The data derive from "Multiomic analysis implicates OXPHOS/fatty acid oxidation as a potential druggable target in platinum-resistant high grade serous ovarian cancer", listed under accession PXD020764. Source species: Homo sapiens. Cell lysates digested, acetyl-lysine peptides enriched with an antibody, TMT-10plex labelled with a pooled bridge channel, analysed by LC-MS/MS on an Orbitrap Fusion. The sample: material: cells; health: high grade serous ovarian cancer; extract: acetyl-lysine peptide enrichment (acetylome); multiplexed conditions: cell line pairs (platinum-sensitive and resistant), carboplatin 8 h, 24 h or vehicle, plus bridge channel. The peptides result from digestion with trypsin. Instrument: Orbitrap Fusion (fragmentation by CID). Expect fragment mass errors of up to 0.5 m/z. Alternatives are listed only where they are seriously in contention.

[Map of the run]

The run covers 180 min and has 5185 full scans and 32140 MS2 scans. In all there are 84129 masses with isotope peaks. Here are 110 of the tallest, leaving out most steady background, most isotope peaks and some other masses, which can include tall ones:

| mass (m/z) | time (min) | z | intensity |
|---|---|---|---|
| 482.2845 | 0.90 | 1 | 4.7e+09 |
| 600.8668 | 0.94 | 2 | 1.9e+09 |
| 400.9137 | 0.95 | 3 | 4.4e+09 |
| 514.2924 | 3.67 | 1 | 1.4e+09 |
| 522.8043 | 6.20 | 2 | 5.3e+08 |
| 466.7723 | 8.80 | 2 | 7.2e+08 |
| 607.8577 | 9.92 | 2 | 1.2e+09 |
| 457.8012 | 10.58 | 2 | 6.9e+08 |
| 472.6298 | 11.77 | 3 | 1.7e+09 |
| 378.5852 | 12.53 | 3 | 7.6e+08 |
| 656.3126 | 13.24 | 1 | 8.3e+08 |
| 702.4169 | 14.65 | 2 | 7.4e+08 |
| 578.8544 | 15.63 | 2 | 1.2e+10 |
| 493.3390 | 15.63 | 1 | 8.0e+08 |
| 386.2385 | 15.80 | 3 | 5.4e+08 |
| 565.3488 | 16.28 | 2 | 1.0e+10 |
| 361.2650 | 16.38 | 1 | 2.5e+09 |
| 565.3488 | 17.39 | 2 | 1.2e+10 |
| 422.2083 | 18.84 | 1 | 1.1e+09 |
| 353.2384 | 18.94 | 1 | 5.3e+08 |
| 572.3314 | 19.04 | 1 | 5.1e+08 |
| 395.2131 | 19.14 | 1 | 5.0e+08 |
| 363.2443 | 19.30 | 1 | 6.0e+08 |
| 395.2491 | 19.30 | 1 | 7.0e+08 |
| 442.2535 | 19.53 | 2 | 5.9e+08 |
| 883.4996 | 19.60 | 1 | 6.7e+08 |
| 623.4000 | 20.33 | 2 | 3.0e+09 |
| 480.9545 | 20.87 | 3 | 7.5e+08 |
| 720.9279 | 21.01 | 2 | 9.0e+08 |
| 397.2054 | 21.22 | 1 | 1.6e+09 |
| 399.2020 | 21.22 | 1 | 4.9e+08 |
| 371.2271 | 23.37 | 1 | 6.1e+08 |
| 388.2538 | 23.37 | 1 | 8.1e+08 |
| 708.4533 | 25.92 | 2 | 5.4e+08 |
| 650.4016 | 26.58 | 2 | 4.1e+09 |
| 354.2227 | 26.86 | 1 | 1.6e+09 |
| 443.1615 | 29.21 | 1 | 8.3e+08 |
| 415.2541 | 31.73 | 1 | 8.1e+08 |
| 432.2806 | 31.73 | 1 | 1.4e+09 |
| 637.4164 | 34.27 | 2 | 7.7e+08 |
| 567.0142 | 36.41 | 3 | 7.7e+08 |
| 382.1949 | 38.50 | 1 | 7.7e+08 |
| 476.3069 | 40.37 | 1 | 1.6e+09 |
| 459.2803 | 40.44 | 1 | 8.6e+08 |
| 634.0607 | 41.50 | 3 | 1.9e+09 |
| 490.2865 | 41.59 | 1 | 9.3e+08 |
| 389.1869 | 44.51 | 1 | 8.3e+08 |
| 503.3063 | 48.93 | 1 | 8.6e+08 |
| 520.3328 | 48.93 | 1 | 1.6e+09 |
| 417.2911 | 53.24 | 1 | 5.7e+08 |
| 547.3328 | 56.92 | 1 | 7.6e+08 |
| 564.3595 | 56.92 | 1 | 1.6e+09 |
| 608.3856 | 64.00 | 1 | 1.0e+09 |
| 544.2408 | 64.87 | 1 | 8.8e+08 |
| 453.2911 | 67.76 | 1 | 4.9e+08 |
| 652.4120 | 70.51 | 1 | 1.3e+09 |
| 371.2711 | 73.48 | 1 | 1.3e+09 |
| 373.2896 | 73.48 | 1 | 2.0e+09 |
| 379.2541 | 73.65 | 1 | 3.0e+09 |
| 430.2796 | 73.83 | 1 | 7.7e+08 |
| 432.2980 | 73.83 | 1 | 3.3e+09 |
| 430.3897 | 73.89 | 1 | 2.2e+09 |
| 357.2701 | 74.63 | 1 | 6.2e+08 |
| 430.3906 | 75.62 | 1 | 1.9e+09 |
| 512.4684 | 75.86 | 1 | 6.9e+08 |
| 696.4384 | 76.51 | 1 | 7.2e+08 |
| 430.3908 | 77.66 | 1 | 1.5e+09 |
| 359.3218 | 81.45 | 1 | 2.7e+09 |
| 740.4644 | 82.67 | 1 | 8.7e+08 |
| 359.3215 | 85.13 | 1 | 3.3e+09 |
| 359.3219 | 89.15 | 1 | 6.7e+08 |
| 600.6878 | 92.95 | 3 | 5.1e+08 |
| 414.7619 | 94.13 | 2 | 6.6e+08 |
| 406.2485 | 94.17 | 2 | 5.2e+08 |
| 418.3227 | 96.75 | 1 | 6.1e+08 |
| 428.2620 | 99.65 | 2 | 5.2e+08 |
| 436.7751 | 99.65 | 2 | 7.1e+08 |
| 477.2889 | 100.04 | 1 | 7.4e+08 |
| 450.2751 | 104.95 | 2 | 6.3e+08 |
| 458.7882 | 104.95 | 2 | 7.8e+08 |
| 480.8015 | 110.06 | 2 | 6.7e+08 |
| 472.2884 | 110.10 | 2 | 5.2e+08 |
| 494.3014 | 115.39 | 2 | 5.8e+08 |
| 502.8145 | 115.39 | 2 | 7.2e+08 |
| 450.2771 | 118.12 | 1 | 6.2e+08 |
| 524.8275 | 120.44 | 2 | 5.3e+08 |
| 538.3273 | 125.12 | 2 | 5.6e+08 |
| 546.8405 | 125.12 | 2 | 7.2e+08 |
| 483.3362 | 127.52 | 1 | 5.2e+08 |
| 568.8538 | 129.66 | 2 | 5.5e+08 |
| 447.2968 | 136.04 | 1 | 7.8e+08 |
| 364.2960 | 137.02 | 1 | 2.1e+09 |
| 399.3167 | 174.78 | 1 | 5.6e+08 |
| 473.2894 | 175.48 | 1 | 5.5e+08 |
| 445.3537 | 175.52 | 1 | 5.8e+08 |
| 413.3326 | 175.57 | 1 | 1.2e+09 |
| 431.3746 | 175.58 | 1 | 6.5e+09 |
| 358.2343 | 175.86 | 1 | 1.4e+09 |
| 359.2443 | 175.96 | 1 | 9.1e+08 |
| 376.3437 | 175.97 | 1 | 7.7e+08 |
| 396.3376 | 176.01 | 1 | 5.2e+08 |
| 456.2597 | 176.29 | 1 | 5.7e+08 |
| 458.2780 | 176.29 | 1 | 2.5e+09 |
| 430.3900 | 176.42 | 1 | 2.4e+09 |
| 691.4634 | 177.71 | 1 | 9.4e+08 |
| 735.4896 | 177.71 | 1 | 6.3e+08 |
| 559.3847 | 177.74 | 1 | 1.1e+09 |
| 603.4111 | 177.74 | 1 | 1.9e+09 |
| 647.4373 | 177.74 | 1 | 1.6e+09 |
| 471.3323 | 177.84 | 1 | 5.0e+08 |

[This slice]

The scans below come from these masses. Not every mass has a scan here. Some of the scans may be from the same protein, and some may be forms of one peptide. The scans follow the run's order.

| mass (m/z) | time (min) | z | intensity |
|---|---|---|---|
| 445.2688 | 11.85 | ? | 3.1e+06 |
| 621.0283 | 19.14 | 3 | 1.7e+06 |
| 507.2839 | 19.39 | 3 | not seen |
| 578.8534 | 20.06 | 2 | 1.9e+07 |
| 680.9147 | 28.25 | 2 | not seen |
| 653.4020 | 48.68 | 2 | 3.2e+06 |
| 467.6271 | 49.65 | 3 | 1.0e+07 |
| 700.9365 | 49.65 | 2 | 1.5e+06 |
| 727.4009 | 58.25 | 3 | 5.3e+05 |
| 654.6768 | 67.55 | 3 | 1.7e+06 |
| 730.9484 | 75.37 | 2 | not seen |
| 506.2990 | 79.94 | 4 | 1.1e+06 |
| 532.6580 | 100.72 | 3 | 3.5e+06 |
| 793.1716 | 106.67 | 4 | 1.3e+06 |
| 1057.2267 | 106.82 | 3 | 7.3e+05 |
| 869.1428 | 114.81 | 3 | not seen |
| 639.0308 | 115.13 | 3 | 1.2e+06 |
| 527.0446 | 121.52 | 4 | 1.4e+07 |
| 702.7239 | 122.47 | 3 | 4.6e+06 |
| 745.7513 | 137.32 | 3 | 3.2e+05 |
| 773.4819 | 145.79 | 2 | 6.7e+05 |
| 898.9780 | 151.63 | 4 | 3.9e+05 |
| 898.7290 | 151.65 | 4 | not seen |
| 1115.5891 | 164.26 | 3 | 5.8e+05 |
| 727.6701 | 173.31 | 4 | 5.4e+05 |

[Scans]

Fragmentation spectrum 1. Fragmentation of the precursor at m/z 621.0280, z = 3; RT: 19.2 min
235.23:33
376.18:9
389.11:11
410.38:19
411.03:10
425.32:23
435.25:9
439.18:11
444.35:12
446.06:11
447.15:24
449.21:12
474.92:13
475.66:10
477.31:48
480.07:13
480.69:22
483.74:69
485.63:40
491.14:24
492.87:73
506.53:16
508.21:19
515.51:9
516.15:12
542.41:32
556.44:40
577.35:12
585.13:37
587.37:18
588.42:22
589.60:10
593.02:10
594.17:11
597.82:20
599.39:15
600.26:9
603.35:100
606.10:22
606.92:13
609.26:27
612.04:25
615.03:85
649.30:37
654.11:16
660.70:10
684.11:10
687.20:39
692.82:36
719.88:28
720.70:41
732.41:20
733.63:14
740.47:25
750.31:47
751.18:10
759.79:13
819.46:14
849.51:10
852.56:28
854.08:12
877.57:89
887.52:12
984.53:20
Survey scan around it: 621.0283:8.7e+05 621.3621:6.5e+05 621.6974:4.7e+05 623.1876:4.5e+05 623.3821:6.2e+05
Match: [TMT6plex]-IVQK[Acetyl]HPHTGDTK[TMT6plex]
Conf.: almost certain, 99%
Assignments: y1 at 376.18 | y2 at 477.31 | y4 at 649.30 | y5 at 750.31 | y6 at 887.52 | y6^2 at 444.35 | y7 at 984.53 | y7^2 at 492.87 | b4 at 740.47 | b5 at 877.57 | b7^2 at 556.44 | b10^2 at 692.82 | y5-H2O at 732.41 | a3 at 542.41 | a5 at 849.51 | precursor-H2O^3 at 615.03 | y5+i at 751.18

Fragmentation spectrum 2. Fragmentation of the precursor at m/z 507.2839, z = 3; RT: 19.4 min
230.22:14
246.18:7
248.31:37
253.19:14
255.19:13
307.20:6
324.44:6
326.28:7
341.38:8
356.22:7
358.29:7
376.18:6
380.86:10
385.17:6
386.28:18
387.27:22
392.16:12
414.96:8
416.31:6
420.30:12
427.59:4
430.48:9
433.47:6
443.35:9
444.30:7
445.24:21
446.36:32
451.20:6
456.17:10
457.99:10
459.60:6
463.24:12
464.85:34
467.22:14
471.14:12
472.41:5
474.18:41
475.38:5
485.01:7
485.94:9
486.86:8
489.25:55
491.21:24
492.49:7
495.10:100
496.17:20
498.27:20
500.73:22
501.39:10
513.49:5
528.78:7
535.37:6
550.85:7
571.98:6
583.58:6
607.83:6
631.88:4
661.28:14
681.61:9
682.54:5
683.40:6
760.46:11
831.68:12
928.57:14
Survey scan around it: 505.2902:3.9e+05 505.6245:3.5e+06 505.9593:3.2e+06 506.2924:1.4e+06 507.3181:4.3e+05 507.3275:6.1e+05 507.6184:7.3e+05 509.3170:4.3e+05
Match: [TMT6plex]-AGHPPAVK[Acetyl]AGGMR
Conf.: almost certain, 99%
Assignments: y4 at 420.30 | y5 at 491.21 | y5^2 at 246.18 | y6 at 661.28 | y8 at 831.68 | y8^2 at 416.31 | y9 at 928.57 | y9^2 at 464.85 | y10^2 at 513.49 | b2 at 358.29 | b3 at 495.10 | b3^2 at 248.31 | b7^2 at 430.48 | b9^2 at 550.85 | b11^2 at 607.83 | y5-NH3 at 474.18 | a3 at 467.22 | y7^2 or b6^2 at 380.86 | y7 or b6 at 760.46 | precursor-H2O^3 at 501.39 | b3+i at 496.17

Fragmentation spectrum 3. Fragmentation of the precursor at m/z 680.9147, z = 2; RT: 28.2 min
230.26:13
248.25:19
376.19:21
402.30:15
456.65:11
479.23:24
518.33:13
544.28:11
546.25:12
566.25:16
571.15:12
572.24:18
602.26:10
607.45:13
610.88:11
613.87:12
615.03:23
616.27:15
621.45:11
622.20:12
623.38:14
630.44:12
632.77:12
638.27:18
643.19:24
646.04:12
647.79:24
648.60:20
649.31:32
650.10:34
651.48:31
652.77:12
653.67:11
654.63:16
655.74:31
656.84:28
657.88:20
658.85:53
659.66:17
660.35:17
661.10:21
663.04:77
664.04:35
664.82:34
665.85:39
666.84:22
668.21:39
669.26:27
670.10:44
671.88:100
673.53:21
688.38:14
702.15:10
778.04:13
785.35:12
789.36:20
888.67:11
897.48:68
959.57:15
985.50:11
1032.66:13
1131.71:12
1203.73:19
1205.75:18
Match: [TMT6plex]-GDAVTK[Acetyl]AAK[TMT6plex]
Conf.: almost certain, 99%
Assignments: y1 at 376.19 | y3 at 518.33 | y4 at 688.38 | y5 at 789.36 | y6 at 888.67 | y7 at 959.57 | b2 at 402.30 | b4 at 572.24 | b8 at 985.50 | precursor-H2O^2 at 671.88

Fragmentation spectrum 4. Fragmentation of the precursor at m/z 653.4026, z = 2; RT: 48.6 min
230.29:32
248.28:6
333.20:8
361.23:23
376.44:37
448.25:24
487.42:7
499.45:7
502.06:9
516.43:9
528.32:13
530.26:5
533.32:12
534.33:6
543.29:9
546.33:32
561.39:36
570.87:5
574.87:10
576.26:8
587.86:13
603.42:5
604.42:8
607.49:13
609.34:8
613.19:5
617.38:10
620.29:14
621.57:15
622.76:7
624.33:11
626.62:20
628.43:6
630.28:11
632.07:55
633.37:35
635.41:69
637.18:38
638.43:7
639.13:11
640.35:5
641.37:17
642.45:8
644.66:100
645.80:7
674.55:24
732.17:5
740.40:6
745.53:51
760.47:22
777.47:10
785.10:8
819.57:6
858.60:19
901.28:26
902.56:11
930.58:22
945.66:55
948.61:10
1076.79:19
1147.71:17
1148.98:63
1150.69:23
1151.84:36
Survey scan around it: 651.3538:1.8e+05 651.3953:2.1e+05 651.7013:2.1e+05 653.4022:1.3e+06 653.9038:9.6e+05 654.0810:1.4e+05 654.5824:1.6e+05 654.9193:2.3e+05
Match: [TMT6plex]-MSLAQK[Acetyl]K[TMT6plex]
Conf.: almost certain, 99%
Assignments: y1 at 376.44 | y2 at 546.33 | y3 at 674.55 | y4 at 745.53 | y5 at 858.60 | y6 at 945.66 | b1 at 361.23 | b2 at 448.25 | b3 at 561.39 | b5 at 760.47 | b6 at 930.58 | b3-H2O at 543.29 | a1 at 333.20 | a3 at 533.32 | a4 at 604.42 | a6 at 902.56 | precursor-H2O^2 at 644.66

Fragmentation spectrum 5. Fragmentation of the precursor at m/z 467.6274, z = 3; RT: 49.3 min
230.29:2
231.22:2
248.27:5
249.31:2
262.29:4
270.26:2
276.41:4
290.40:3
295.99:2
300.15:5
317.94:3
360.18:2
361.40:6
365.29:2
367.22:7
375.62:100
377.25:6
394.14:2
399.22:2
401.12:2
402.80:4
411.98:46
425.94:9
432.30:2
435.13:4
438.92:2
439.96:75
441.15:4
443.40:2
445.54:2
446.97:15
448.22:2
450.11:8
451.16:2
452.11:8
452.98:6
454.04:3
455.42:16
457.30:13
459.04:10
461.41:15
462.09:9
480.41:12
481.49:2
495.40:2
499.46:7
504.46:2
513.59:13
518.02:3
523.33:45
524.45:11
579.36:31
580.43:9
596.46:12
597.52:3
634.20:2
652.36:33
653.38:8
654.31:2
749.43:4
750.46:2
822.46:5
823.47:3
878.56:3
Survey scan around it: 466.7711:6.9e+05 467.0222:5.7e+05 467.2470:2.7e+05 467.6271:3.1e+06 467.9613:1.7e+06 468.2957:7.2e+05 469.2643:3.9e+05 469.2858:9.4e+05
Match: [TMT6plex]-HIVK[Acetyl]EFK[TMT6plex]
Conf.: almost certain, 99%
Assignments: y2 at 523.33 | y3 at 652.36 | y4 at 822.46 | y4^2 at 411.98 | y5^2 at 461.41 | y6^2 at 518.02 | b1 at 367.22 | b2 at 480.41 | b3 at 579.36 | b4 at 749.43 | b4^2 at 375.62 | b5 at 878.56 | b5^2 at 439.96 | b6^2 at 513.59 | b2+i at 481.49 | y2+i at 524.45 | b3+i at 580.43 | y3+i at 653.38 | b4+i at 750.46 | y4+i at 823.47

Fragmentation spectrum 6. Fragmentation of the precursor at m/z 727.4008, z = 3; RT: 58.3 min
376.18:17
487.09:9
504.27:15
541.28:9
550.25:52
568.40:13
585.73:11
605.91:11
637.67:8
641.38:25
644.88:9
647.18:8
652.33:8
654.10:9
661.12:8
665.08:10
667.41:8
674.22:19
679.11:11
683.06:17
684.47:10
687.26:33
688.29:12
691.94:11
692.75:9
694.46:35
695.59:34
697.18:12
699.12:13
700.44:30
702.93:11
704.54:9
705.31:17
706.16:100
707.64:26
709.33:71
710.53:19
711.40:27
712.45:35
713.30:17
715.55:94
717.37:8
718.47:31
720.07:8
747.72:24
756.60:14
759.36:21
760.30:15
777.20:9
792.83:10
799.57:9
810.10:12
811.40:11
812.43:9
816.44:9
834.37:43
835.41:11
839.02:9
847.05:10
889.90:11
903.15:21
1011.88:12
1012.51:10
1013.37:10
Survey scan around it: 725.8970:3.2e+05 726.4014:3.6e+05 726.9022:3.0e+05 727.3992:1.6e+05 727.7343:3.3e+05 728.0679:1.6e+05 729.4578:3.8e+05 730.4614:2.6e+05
Match: [TMT6plex]-GDK[Acetyl]DFPPAAAQVAHQK[TMT6plex]
Conf.: almost certain, 99%
Assignments: y1 at 376.18 | y2 at 504.27 | y3 at 641.38 | y4 at 712.45 | y5 at 811.40 | y14^2 at 889.90 | b4 at 687.26 | b5 at 834.37 | b8^2 at 550.25 | b9^2 at 585.73 | b14^2 at 839.02 | b15^2 at 903.15 | y4-H2O at 694.46 | y8^2 or b8-H2O^2 at 541.28 | b4+i at 688.29 | y4+i at 713.30 | b5+i at 835.41

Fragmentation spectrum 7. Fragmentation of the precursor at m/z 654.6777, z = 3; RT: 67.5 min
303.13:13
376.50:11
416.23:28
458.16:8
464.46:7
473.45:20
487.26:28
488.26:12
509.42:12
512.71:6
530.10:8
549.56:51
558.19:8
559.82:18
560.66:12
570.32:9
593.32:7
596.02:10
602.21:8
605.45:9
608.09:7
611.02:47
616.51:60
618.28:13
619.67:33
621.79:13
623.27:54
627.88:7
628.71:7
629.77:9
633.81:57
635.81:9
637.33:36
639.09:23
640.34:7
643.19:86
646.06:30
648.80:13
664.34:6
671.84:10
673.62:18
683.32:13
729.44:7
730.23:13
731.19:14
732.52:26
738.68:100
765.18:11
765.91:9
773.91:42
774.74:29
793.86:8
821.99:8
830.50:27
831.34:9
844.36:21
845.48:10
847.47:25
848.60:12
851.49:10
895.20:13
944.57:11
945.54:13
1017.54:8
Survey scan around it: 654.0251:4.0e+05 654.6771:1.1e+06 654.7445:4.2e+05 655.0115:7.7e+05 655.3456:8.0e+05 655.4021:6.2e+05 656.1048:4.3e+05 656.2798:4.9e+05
Match: [TMT6plex]-ETGVDLTK[Acetyl]DNMALQR
Conf.: almost certain, 99%
Assignments: y2 at 303.13 | y3 at 416.23 | y4 at 487.26 | y5 at 618.28 | y6 at 732.52 | y7 at 847.47 | y8 at 1017.54 | y8^2 at 509.42 | y9^2 at 559.82 | b5 at 731.19 | b6 at 844.36 | b7 at 945.54 | b7^2 at 473.45 | b8^2 at 558.19 | b11^2 at 738.68 | b12^2 at 773.91 | b13^2 at 830.50 | b7-H2O^2 at 464.46 | b8-H2O^2 at 549.56 | b11-H2O^2 at 729.44 | y10^2 or b4 at 616.51 | precursor-H2O^3 at 648.80 | y4+i at 488.26 | b6+i at 845.48 | y7+i at 848.60

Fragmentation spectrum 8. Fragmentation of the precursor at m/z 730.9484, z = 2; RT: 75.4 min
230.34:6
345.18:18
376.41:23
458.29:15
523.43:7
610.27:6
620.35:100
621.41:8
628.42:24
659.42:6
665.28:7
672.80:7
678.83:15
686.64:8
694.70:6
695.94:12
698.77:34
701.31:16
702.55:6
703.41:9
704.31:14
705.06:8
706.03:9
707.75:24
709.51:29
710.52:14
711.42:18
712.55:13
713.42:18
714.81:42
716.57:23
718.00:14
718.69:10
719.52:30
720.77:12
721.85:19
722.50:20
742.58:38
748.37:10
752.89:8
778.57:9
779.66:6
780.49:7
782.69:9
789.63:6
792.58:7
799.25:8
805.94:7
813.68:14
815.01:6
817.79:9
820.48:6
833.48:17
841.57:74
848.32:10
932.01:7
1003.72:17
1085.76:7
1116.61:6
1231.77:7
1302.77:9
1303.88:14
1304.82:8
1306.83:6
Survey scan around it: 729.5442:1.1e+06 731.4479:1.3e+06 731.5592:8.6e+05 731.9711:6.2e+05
Match: [TMT6plex]-DIK[Acetyl]NVPFK[TMT6plex]
Conf.: almost certain, 99%
Assignments: y1 at 376.41 | y2 at 523.43 | y3 at 620.35 | y4 at 719.52 | y5 at 833.48 | y6 at 1003.72 | y7 at 1116.61 | b1 at 345.18 | b2 at 458.29 | b3 at 628.42 | b4 at 742.58 | b5 at 841.57 | b7 at 1085.76 | b3-H2O at 610.27 | precursor-H2O^2 at 721.85 | y3+i at 621.41

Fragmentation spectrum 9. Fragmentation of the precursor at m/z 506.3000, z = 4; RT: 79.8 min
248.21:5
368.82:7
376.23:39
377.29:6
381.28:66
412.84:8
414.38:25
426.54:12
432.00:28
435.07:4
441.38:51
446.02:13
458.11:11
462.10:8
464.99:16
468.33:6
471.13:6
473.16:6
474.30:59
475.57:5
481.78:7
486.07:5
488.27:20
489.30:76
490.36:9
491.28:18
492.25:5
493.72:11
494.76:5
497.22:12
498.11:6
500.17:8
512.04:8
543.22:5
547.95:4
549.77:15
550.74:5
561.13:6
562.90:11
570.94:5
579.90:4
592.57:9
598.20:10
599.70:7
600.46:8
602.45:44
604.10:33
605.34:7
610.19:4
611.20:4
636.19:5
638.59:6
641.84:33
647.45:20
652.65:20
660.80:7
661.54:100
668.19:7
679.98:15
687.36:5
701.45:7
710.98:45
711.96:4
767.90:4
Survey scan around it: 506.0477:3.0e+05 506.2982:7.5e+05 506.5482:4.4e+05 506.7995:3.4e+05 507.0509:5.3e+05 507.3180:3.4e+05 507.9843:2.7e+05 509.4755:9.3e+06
Match: [TMT6plex]-WLGTHVC[Carbamidomethyl]THVILK[TMT6plex]
Conf.: almost certain, 98%
Assignments: y1 at 376.23 | y2 at 489.30 | y3 at 602.45 | y4 at 701.45 | y9^3 at 446.02 | b4 at 687.36 | b5^2 at 412.84 | b9^2 at 661.54 | b9^3 at 441.38 | b10^2 at 710.98 | b10^3 at 474.30 | b6^2 or y6-NH3^2 at 462.10 | y1+i at 377.29 | y2+i at 490.36

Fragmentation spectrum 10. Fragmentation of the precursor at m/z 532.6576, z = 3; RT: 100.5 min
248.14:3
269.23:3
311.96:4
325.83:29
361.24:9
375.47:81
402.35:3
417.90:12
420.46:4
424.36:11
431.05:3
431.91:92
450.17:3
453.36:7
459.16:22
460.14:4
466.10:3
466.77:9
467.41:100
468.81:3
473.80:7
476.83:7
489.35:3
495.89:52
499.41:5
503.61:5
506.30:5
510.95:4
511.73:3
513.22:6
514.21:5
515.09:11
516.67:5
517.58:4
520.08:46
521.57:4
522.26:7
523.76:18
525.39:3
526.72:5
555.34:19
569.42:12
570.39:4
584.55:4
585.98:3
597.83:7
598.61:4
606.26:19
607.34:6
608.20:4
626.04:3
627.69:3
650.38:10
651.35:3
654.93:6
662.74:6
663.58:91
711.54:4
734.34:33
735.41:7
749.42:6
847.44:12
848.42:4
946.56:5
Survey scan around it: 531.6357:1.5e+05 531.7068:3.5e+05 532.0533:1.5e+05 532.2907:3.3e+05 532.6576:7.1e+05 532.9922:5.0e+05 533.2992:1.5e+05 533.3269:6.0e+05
Match: [TMT6plex]-GHILVLAGFGNLR
Conf.: almost certain, 99%
Assignments: y3 at 402.35 | y4 at 459.16 | y5 at 606.26 | y7 at 734.34 | y8 at 847.44 | y9 at 946.56 | y9^2 at 473.80 | b4 at 650.38 | b4^2 at 325.83 | b5 at 749.42 | b5^2 at 375.47 | b6^2 at 431.91 | b7^2 at 467.41 | b8^2 at 495.89 | b9^2 at 569.42 | b10^2 at 597.83 | b11^2 at 654.93 | b12^2 at 711.54 | y8^2 or b2 at 424.36 | y4+i at 460.14 | y5+i at 607.34 | b4+i at 651.35 | y7+i at 735.41 | y8+i at 848.42

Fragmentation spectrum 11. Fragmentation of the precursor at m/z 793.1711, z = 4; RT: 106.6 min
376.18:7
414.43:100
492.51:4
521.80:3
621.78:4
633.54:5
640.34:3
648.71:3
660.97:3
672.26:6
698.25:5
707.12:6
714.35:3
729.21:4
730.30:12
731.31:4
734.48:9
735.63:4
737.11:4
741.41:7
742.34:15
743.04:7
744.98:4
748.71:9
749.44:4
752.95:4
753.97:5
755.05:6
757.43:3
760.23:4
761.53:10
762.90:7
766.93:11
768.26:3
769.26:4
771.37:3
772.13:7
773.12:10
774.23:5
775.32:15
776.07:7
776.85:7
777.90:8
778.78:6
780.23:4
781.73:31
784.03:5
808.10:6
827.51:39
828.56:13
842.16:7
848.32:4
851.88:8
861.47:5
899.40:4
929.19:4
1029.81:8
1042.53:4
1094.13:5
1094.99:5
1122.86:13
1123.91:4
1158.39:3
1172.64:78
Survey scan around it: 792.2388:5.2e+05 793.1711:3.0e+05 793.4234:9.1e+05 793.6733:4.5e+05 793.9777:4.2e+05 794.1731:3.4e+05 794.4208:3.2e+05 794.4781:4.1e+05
Match: [TMT6plex]-QPSGDSGLAAETSAISQDLEGVPPSK[Acetyl]K[TMT6plex]
Conf.: highly likely, 90%
Assignments: y1 at 376.18 | y4 at 730.30 | y5 at 827.51 | y5^2 at 414.43 | b5 at 714.35 | b9 at 1042.53 | b21^2 at 1122.86 | b14-H2O^2 at 742.34 | y4+i at 731.31 | y5+i at 828.56

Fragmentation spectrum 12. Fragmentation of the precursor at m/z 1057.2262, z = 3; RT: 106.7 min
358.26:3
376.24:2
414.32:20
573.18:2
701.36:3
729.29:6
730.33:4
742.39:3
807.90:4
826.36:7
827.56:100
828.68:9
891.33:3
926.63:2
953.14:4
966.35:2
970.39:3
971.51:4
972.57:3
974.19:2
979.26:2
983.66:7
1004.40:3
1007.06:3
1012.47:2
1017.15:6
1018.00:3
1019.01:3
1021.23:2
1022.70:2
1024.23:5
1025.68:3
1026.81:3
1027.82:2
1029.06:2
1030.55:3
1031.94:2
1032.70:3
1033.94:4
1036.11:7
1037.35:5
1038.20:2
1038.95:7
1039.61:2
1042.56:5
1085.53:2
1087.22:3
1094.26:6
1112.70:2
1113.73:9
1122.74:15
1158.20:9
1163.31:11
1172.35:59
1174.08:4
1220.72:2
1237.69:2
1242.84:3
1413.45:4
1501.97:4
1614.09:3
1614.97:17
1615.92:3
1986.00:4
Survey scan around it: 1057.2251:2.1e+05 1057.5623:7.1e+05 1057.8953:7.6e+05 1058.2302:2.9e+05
Same neutral mass as scan 11, in a different charge state and at about the same time. The peaks in common include scan 11's b9, b21^2, y1, y5 and y5^2.
Match: [TMT6plex]-QPSGDSGLAAETSAISQDLEGVPPSK[Acetyl]K[TMT6plex]
Conf.: almost certain, 99%
Assignments: y1 at 376.24 | y5 at 827.56 | y5^2 at 414.32 | y6 at 926.63 | y7 at 983.66 | y8 at 1112.70 | y17^2 at 1029.06 | b1 at 358.26 | b8 at 971.51 | b9 at 1042.56 | b15 at 1614.97 | b15^2 at 807.90 | b20^2 at 1094.26 | b21^2 at 1122.74 | b22^2 at 1172.35 | b14-H2O^2 at 742.39 | b22-H2O^2 at 1163.31 | b21-H2O^2 or b10 at 1113.73 | y5+i at 828.68 | b15+i at 1615.92

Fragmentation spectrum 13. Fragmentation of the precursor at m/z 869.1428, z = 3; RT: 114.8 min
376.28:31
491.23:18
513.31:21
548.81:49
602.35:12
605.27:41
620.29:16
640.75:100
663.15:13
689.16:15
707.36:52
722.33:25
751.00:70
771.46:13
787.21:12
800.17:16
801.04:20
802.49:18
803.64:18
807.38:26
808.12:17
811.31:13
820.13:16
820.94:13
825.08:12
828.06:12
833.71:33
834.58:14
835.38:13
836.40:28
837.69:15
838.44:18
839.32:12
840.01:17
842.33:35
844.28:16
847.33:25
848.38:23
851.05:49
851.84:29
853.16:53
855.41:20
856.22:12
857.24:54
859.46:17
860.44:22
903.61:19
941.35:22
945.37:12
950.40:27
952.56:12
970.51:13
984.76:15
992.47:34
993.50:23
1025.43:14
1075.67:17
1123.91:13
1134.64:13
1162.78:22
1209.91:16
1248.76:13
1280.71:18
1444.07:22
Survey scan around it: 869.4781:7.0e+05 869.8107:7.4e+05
Match: [TMT6plex]-VINEPTAAALAYGLDK[Acetyl]SEDK[TMT6plex]
Conf.: highly likely, 90%
Assignments: y1 at 376.28 | y2 at 491.23 | y3 at 620.29 | y4 at 707.36 | y6 at 992.47 | b9^2 at 548.81 | b10^2 at 605.27 | b11 at 1280.71 | b11^2 at 640.75 | b13^2 at 751.00 | b14^2 at 807.38 | y3-H2O at 602.35 | y5-H2O at 859.46 | y5-NH3 at 860.44 | y14-H2O^2 at 853.16 | y15-H2O^2 at 903.61 | b17-H2O^2 at 984.76 | b12^2 or y18^3 at 722.33

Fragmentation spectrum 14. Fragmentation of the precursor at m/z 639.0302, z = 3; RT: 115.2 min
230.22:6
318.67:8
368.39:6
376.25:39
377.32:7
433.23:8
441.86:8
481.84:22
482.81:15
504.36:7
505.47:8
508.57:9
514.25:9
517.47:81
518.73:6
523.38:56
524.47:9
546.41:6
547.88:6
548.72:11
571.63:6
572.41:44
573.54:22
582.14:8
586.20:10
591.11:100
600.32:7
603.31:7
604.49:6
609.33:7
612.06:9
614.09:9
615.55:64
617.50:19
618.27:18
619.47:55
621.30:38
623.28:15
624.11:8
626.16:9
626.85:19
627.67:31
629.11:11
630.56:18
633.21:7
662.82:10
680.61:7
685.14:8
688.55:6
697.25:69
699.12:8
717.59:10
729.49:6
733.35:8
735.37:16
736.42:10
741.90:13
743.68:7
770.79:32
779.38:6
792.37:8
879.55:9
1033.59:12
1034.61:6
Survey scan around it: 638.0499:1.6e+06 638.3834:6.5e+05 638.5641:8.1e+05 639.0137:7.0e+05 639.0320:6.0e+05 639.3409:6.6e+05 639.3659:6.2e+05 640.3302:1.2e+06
Match: [TMT6plex]-YSPSQIGAFVLM[Oxidation]K[TMT6plex]
Conf.: almost certain, 99%
Assignments: y1 at 376.25 | y2 at 523.38 | y3^2 at 318.67 | y4 at 735.37 | y4^2 at 368.39 | y5^2 at 441.86 | y9^2 at 626.85 | b5 at 792.37 | b7^2 at 481.84 | b8 at 1033.59 | b8^2 at 517.47 | b9^2 at 591.11 | b11^2 at 697.25 | b12^2 at 770.79 | b8-H2O^2 at 508.57 | precursor-H2O^3 at 633.21 | y1+i at 377.32 | y2+i at 524.47 | y4+i at 736.42 | b8+i at 1034.61

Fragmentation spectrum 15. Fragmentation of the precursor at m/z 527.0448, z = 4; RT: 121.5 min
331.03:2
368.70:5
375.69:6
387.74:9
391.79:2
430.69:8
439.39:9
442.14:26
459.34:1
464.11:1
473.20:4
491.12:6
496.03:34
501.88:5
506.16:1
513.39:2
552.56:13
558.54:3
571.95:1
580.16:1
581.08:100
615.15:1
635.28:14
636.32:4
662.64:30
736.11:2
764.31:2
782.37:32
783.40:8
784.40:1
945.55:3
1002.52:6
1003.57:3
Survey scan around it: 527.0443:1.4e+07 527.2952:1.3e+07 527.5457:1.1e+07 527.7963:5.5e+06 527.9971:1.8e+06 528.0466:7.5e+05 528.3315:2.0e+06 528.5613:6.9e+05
Match: [TMT6plex]-FEEFYGLLQHVHK[TMT6plex]
Conf.: almost certain, 99%
Assignments: y2 at 513.39 | y5^2 at 439.39 | y6^2 at 496.03 | y7^2 at 552.56 | y7^3 at 368.70 | y8^2 at 581.08 | y8^3 at 387.74 | y9^2 at 662.64 | y9^3 at 442.14 | y10^3 at 491.12 | b3 at 635.28 | b4 at 782.37 | b5 at 945.55 | b6 at 1002.52 | b6^2 at 501.88 | b7^2 at 558.54 | b4-H2O at 764.31 | b3+i at 636.32 | b4+i at 783.40 | b6+i at 1003.57

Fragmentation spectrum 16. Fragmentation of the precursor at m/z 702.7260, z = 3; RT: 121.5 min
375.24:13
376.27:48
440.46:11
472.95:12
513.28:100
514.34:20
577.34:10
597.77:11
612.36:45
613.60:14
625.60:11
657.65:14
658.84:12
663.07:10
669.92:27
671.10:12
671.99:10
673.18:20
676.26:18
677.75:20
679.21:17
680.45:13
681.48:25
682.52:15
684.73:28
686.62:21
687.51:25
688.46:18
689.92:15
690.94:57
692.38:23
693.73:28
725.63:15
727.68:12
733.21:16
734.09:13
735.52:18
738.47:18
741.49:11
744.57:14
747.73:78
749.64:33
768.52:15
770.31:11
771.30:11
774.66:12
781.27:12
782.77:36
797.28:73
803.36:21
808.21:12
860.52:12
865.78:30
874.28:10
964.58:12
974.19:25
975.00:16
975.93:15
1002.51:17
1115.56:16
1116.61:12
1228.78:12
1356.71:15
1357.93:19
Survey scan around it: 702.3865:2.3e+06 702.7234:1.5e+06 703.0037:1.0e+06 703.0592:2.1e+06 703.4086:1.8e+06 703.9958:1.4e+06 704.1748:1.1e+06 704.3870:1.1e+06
Match: [TMT6plex]-FEEFYGLLQHVHK[TMT6plex] picked at isotope +1
Conf.: almost certain, 99%
Assignments: y1 at 376.27 | y2 at 513.28 | y3 at 612.36 | y4 at 749.64 | y4^2 at 375.24 | b6 at 1002.51 | b7 at 1115.56 | b8 at 1228.78 | b9 at 1356.71 | b9^2 at 679.21 | b10^2 at 747.73 | b11^2 at 797.28 | b12^2 at 865.78 | y5-NH3 at 860.52 | y2+i at 514.34 | b7+i at 1116.61

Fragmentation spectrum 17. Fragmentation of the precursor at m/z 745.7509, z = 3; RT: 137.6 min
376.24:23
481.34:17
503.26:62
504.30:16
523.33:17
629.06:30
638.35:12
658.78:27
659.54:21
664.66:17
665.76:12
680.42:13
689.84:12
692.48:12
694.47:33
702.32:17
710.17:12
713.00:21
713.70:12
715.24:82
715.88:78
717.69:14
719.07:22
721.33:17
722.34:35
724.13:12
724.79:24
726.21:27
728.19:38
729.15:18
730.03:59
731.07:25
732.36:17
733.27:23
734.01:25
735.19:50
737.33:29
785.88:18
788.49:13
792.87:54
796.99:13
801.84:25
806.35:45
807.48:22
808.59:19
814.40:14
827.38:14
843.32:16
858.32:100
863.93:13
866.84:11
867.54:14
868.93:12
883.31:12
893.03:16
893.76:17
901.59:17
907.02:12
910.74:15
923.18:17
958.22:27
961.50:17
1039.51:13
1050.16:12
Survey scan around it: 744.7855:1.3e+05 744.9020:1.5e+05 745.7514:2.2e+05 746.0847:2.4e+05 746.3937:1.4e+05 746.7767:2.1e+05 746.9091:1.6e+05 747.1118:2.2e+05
Match: [TMT6plex]-EVQYIVLQNIATMSIQR
Conf.: more likely than not, 80%
Assignments: y4 at 503.26 | y6 at 735.19 | y7 at 806.35 | b6 at 961.50 | b9^2 at 658.78 | b10^2 at 715.24 | b13^2 at 866.84 | b14^2 at 910.74 | b4-NH3 at 732.36 | y4+i at 504.30 | y7+i at 807.48

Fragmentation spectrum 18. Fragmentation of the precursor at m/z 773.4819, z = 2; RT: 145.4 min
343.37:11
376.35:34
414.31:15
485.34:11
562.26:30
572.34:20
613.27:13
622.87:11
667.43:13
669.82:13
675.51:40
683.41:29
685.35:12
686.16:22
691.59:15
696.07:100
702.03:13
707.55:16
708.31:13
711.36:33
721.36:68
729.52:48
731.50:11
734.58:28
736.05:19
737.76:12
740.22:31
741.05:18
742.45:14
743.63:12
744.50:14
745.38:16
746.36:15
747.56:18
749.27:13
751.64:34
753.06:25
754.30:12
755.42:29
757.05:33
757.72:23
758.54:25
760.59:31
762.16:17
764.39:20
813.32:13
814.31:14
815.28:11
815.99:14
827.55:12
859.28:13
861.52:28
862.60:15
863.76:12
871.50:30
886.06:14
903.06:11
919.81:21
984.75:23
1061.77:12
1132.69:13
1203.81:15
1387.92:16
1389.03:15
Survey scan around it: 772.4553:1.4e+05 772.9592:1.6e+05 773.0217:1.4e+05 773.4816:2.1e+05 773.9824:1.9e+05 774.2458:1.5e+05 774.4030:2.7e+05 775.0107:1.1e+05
Match: [TMT6plex]-LAASLWLWK[TMT6plex]
Conf.: almost certain, 99%
Assignments: y1 at 376.35 | y2 at 562.26 | y3 at 675.51 | y4 at 861.52 | y6 at 1061.77 | y7 at 1132.69 | y8 at 1203.81 | b1 at 343.37 | b2 at 414.31 | b3 at 485.34 | b4 at 572.34 | b5 at 685.35 | b6 at 871.50 | b7 at 984.75 | b5-H2O at 667.43 | precursor-H2O^2 at 764.39 | y4+i at 862.60

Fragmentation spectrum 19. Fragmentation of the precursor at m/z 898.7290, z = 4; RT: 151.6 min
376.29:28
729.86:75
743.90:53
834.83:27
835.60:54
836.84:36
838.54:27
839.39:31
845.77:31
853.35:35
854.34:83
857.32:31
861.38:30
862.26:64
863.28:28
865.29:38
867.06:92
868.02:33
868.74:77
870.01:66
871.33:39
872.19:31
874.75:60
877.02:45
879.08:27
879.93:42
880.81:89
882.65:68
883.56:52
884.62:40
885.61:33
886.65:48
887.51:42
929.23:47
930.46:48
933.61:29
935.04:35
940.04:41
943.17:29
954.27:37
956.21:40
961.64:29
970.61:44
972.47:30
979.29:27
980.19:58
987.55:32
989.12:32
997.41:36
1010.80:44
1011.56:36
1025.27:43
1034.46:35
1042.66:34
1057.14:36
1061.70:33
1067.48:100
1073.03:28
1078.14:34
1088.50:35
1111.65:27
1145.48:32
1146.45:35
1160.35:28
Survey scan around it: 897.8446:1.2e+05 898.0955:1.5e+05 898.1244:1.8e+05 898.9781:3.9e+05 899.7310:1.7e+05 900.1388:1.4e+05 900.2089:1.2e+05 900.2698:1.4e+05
Match: [TMT6plex]-IPNVDVLVGYADIHGDLLPINNDDNYHK[TMT6plex]
Conf.: highly likely, 90%
Assignments: y1 at 376.29 | y14^2 at 929.23 | y15^2 at 997.41 | y17^2 at 1111.65 | y20^3 at 838.54 | b14^2 at 868.74 | b27^3 at 1073.03

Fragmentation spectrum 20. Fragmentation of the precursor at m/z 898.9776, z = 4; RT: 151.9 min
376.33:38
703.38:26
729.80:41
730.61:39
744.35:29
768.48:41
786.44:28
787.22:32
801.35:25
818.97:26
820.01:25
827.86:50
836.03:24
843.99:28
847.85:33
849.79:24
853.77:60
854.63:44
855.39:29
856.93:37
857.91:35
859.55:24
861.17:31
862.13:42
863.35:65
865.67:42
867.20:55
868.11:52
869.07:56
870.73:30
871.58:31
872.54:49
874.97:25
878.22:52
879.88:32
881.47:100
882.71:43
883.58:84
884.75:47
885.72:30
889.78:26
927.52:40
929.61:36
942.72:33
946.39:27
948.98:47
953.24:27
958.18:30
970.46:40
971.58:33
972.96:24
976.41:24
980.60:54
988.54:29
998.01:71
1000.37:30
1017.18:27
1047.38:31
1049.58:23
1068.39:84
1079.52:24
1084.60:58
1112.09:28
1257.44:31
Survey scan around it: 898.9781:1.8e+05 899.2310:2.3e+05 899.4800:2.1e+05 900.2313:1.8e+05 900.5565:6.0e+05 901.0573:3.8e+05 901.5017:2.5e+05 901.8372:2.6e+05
Match: [TMT6plex]-IPNVDVLVGYADIHGDLLPINNDDNYHK[TMT6plex] picked at isotope +1
Conf.: about even, 50%
Could also be: [TMT6plex]-IPNVDVLVGYADIHGDLLPINNDDN[Deamidated]YHK[TMT6plex] - less likely, 5%
Assignments under the best match: y1 at 376.33 | y11^2 at 786.44 | y16^3 at 703.38 | y20^2 at 1257.44 | y21^3 at 871.58 | b5 at 768.48 | b7 at 980.60 | b8 at 1079.52 | y15-H2O^2 at 988.54 | b14-H2O^2 at 859.55

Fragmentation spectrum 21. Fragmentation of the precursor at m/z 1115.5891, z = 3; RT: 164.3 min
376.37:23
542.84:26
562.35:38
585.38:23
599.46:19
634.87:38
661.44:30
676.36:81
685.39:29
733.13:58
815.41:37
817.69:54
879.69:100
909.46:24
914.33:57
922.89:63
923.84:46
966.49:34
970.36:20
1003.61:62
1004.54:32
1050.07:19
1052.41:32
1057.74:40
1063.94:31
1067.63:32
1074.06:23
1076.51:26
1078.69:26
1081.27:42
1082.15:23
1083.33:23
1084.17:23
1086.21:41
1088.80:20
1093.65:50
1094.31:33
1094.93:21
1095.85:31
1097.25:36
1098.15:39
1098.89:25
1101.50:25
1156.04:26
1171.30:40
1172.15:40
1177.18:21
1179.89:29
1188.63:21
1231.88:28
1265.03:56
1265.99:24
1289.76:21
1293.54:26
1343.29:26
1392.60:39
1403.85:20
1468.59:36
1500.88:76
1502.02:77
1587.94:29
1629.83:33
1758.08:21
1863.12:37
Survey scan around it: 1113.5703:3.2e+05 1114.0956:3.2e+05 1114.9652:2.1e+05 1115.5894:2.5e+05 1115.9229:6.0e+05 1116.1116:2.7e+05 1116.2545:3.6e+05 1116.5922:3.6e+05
Match: [TMT6plex]-TSQTWHGGIATIFQSPGDEVWGVVWK[TMT6plex]
Conf.: almost certain, 99%
Assignments: y1 at 376.37 | y2 at 562.35 | y3 at 661.44 | y5 at 817.69 | y6 at 1003.61 | y8 at 1231.88 | y10 at 1403.85 | y11 at 1500.88 | y12 at 1587.94 | y14 at 1863.12 | y20^2 at 1188.63 | b6 at 970.36 | b8^2 at 542.84 | b9^2 at 599.46 | b10^2 at 634.87 | b11^2 at 685.39 | b13 at 1629.83 | b14 at 1758.08 | b14^2 at 879.69 | b15^2 at 922.89 | b18^2 at 1057.74 | b21^2 at 1265.03 | b22^2 at 1293.54 | b24^2 at 1392.60 | b13^2 or b5-H2O at 815.41 | y6+i at 1004.54 | y11+i at 1502.02

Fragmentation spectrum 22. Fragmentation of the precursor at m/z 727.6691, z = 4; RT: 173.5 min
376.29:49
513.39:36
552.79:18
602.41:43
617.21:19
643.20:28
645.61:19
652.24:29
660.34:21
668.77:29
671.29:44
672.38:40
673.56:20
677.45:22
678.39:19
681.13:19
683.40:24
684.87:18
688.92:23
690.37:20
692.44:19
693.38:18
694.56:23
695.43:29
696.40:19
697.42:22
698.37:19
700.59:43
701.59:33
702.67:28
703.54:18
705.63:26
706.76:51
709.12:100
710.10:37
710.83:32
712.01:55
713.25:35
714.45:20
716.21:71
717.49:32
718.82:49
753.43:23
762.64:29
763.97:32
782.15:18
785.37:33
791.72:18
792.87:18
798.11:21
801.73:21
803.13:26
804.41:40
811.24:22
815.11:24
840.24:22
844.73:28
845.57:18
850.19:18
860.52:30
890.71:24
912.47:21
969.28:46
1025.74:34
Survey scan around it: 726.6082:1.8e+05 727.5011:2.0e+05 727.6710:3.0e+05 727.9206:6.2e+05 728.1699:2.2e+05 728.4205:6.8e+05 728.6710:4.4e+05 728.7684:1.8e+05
Match: [TMT6plex]-VPMDIPVFTGTHADLLIVVFHK[TMT6plex]
Conf.: almost certain, 99%
Assignments: y1 at 376.29 | y2 at 513.39 | y3 at 660.34 | y13^2 at 840.24 | y14^2 at 890.71 | y21^3 at 860.52 | b5 at 785.37 | b11^2 at 694.56 | b15^2 at 912.47 | b16^2 at 969.28 | b17^2 at 1025.74

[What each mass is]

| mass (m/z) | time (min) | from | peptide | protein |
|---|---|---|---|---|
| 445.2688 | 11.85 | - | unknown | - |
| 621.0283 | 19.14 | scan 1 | [TMT6plex]-IVQK[Acetyl]HPHTGDTK[TMT6plex] | DAP |
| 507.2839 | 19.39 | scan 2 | [TMT6plex]-AGHPPAVK[Acetyl]AGGMR | DAP |
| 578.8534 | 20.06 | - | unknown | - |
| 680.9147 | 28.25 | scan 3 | [TMT6plex]-GDAVTK[Acetyl]AAK[TMT6plex] | PSME1 |
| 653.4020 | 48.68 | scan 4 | [TMT6plex]-MSLAQK[Acetyl]K[TMT6plex] | RPL5 |
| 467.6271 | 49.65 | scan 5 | [TMT6plex]-HIVK[Acetyl]EFK[TMT6plex] | HSPA9 |
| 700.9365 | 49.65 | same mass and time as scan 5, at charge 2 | [TMT6plex]-HIVK[Acetyl]EFK[TMT6plex] | HSPA9 |
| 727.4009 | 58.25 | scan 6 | [TMT6plex]-GDK[Acetyl]DFPPAAAQVAHQK[TMT6plex] | DAP |
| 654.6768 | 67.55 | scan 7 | [TMT6plex]-ETGVDLTK[Acetyl]DNMALQR | HSPA9 |
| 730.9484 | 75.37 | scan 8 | [TMT6plex]-DIK[Acetyl]NVPFK[TMT6plex] | HSPA9 |
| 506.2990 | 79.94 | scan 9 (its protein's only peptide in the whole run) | [TMT6plex]-WLGTHVC[Carbamidomethyl]THVILK[TMT6plex] | LIPA (rests on one peptide) |
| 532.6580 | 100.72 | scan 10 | [TMT6plex]-GHILVLAGFGNLR | EIF2A |
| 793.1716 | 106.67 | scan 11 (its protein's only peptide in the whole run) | [TMT6plex]-QPSGDSGLAAETSAISQDLEGVPPSK[Acetyl]K[TMT6plex] | BCL7A (rests on one peptide) |
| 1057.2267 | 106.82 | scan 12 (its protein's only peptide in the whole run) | [TMT6plex]-QPSGDSGLAAETSAISQDLEGVPPSK[Acetyl]K[TMT6plex] | BCL7A (rests on one peptide) |
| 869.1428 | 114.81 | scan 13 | [TMT6plex]-VINEPTAAALAYGLDK[Acetyl]SEDK[TMT6plex] | HSPA9 |
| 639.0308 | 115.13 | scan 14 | [TMT6plex]-YSPSQIGAFVLM[Oxidation]K[TMT6plex] | HSPA9 |
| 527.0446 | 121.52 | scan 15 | [TMT6plex]-FEEFYGLLQHVHK[TMT6plex] | PARD6B |
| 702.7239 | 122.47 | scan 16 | [TMT6plex]-FEEFYGLLQHVHK[TMT6plex] picked at isotope +1 | PARD6B |
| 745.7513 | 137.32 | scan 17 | [TMT6plex]-EVQYIVLQNIATMSIQR (uncertain) | AP3B1, if the peptide is right |
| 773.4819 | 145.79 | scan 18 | [TMT6plex]-LAASLWLWK[TMT6plex] | ADNP |
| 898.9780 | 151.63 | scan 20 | [TMT6plex]-IPNVDVLVGYADIHGDLLPINNDDNYHK[TMT6plex] picked at isotope +1 (uncertain) | PARD6B, if the peptide is right |
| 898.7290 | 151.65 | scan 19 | [TMT6plex]-IPNVDVLVGYADIHGDLLPINNDDNYHK[TMT6plex] | PARD6B |
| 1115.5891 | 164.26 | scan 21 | [TMT6plex]-TSQTWHGGIATIFQSPGDEVWGVVWK[TMT6plex] | GGCT |
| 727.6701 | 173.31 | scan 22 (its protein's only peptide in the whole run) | [TMT6plex]-VPMDIPVFTGTHADLLIVVFHK[TMT6plex] | HID1 (rests on one peptide) |

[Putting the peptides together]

- Scans 1, 2 and 6: 3 peptides of Death-associated protein 1 (DAP, P51397). These scans cover residues 13-37 and 66-81 of its 102 residues.
- Scans 5, 7, 8, 13 and 14: 5 peptides of Stress-70 protein, mitochondrial (HSPA9, P38646). These scans cover residues 136-143, 161-173, 219-238, 285-291 and 293-307 of its 679 residues.
- Scans 15, 16 and 19: 2 peptides of Partitioning defective 6 homolog beta (PARD6B, Q9BYG5). These scans cover residues 40-80 of its 372 residues. Scan 20 may belong here too.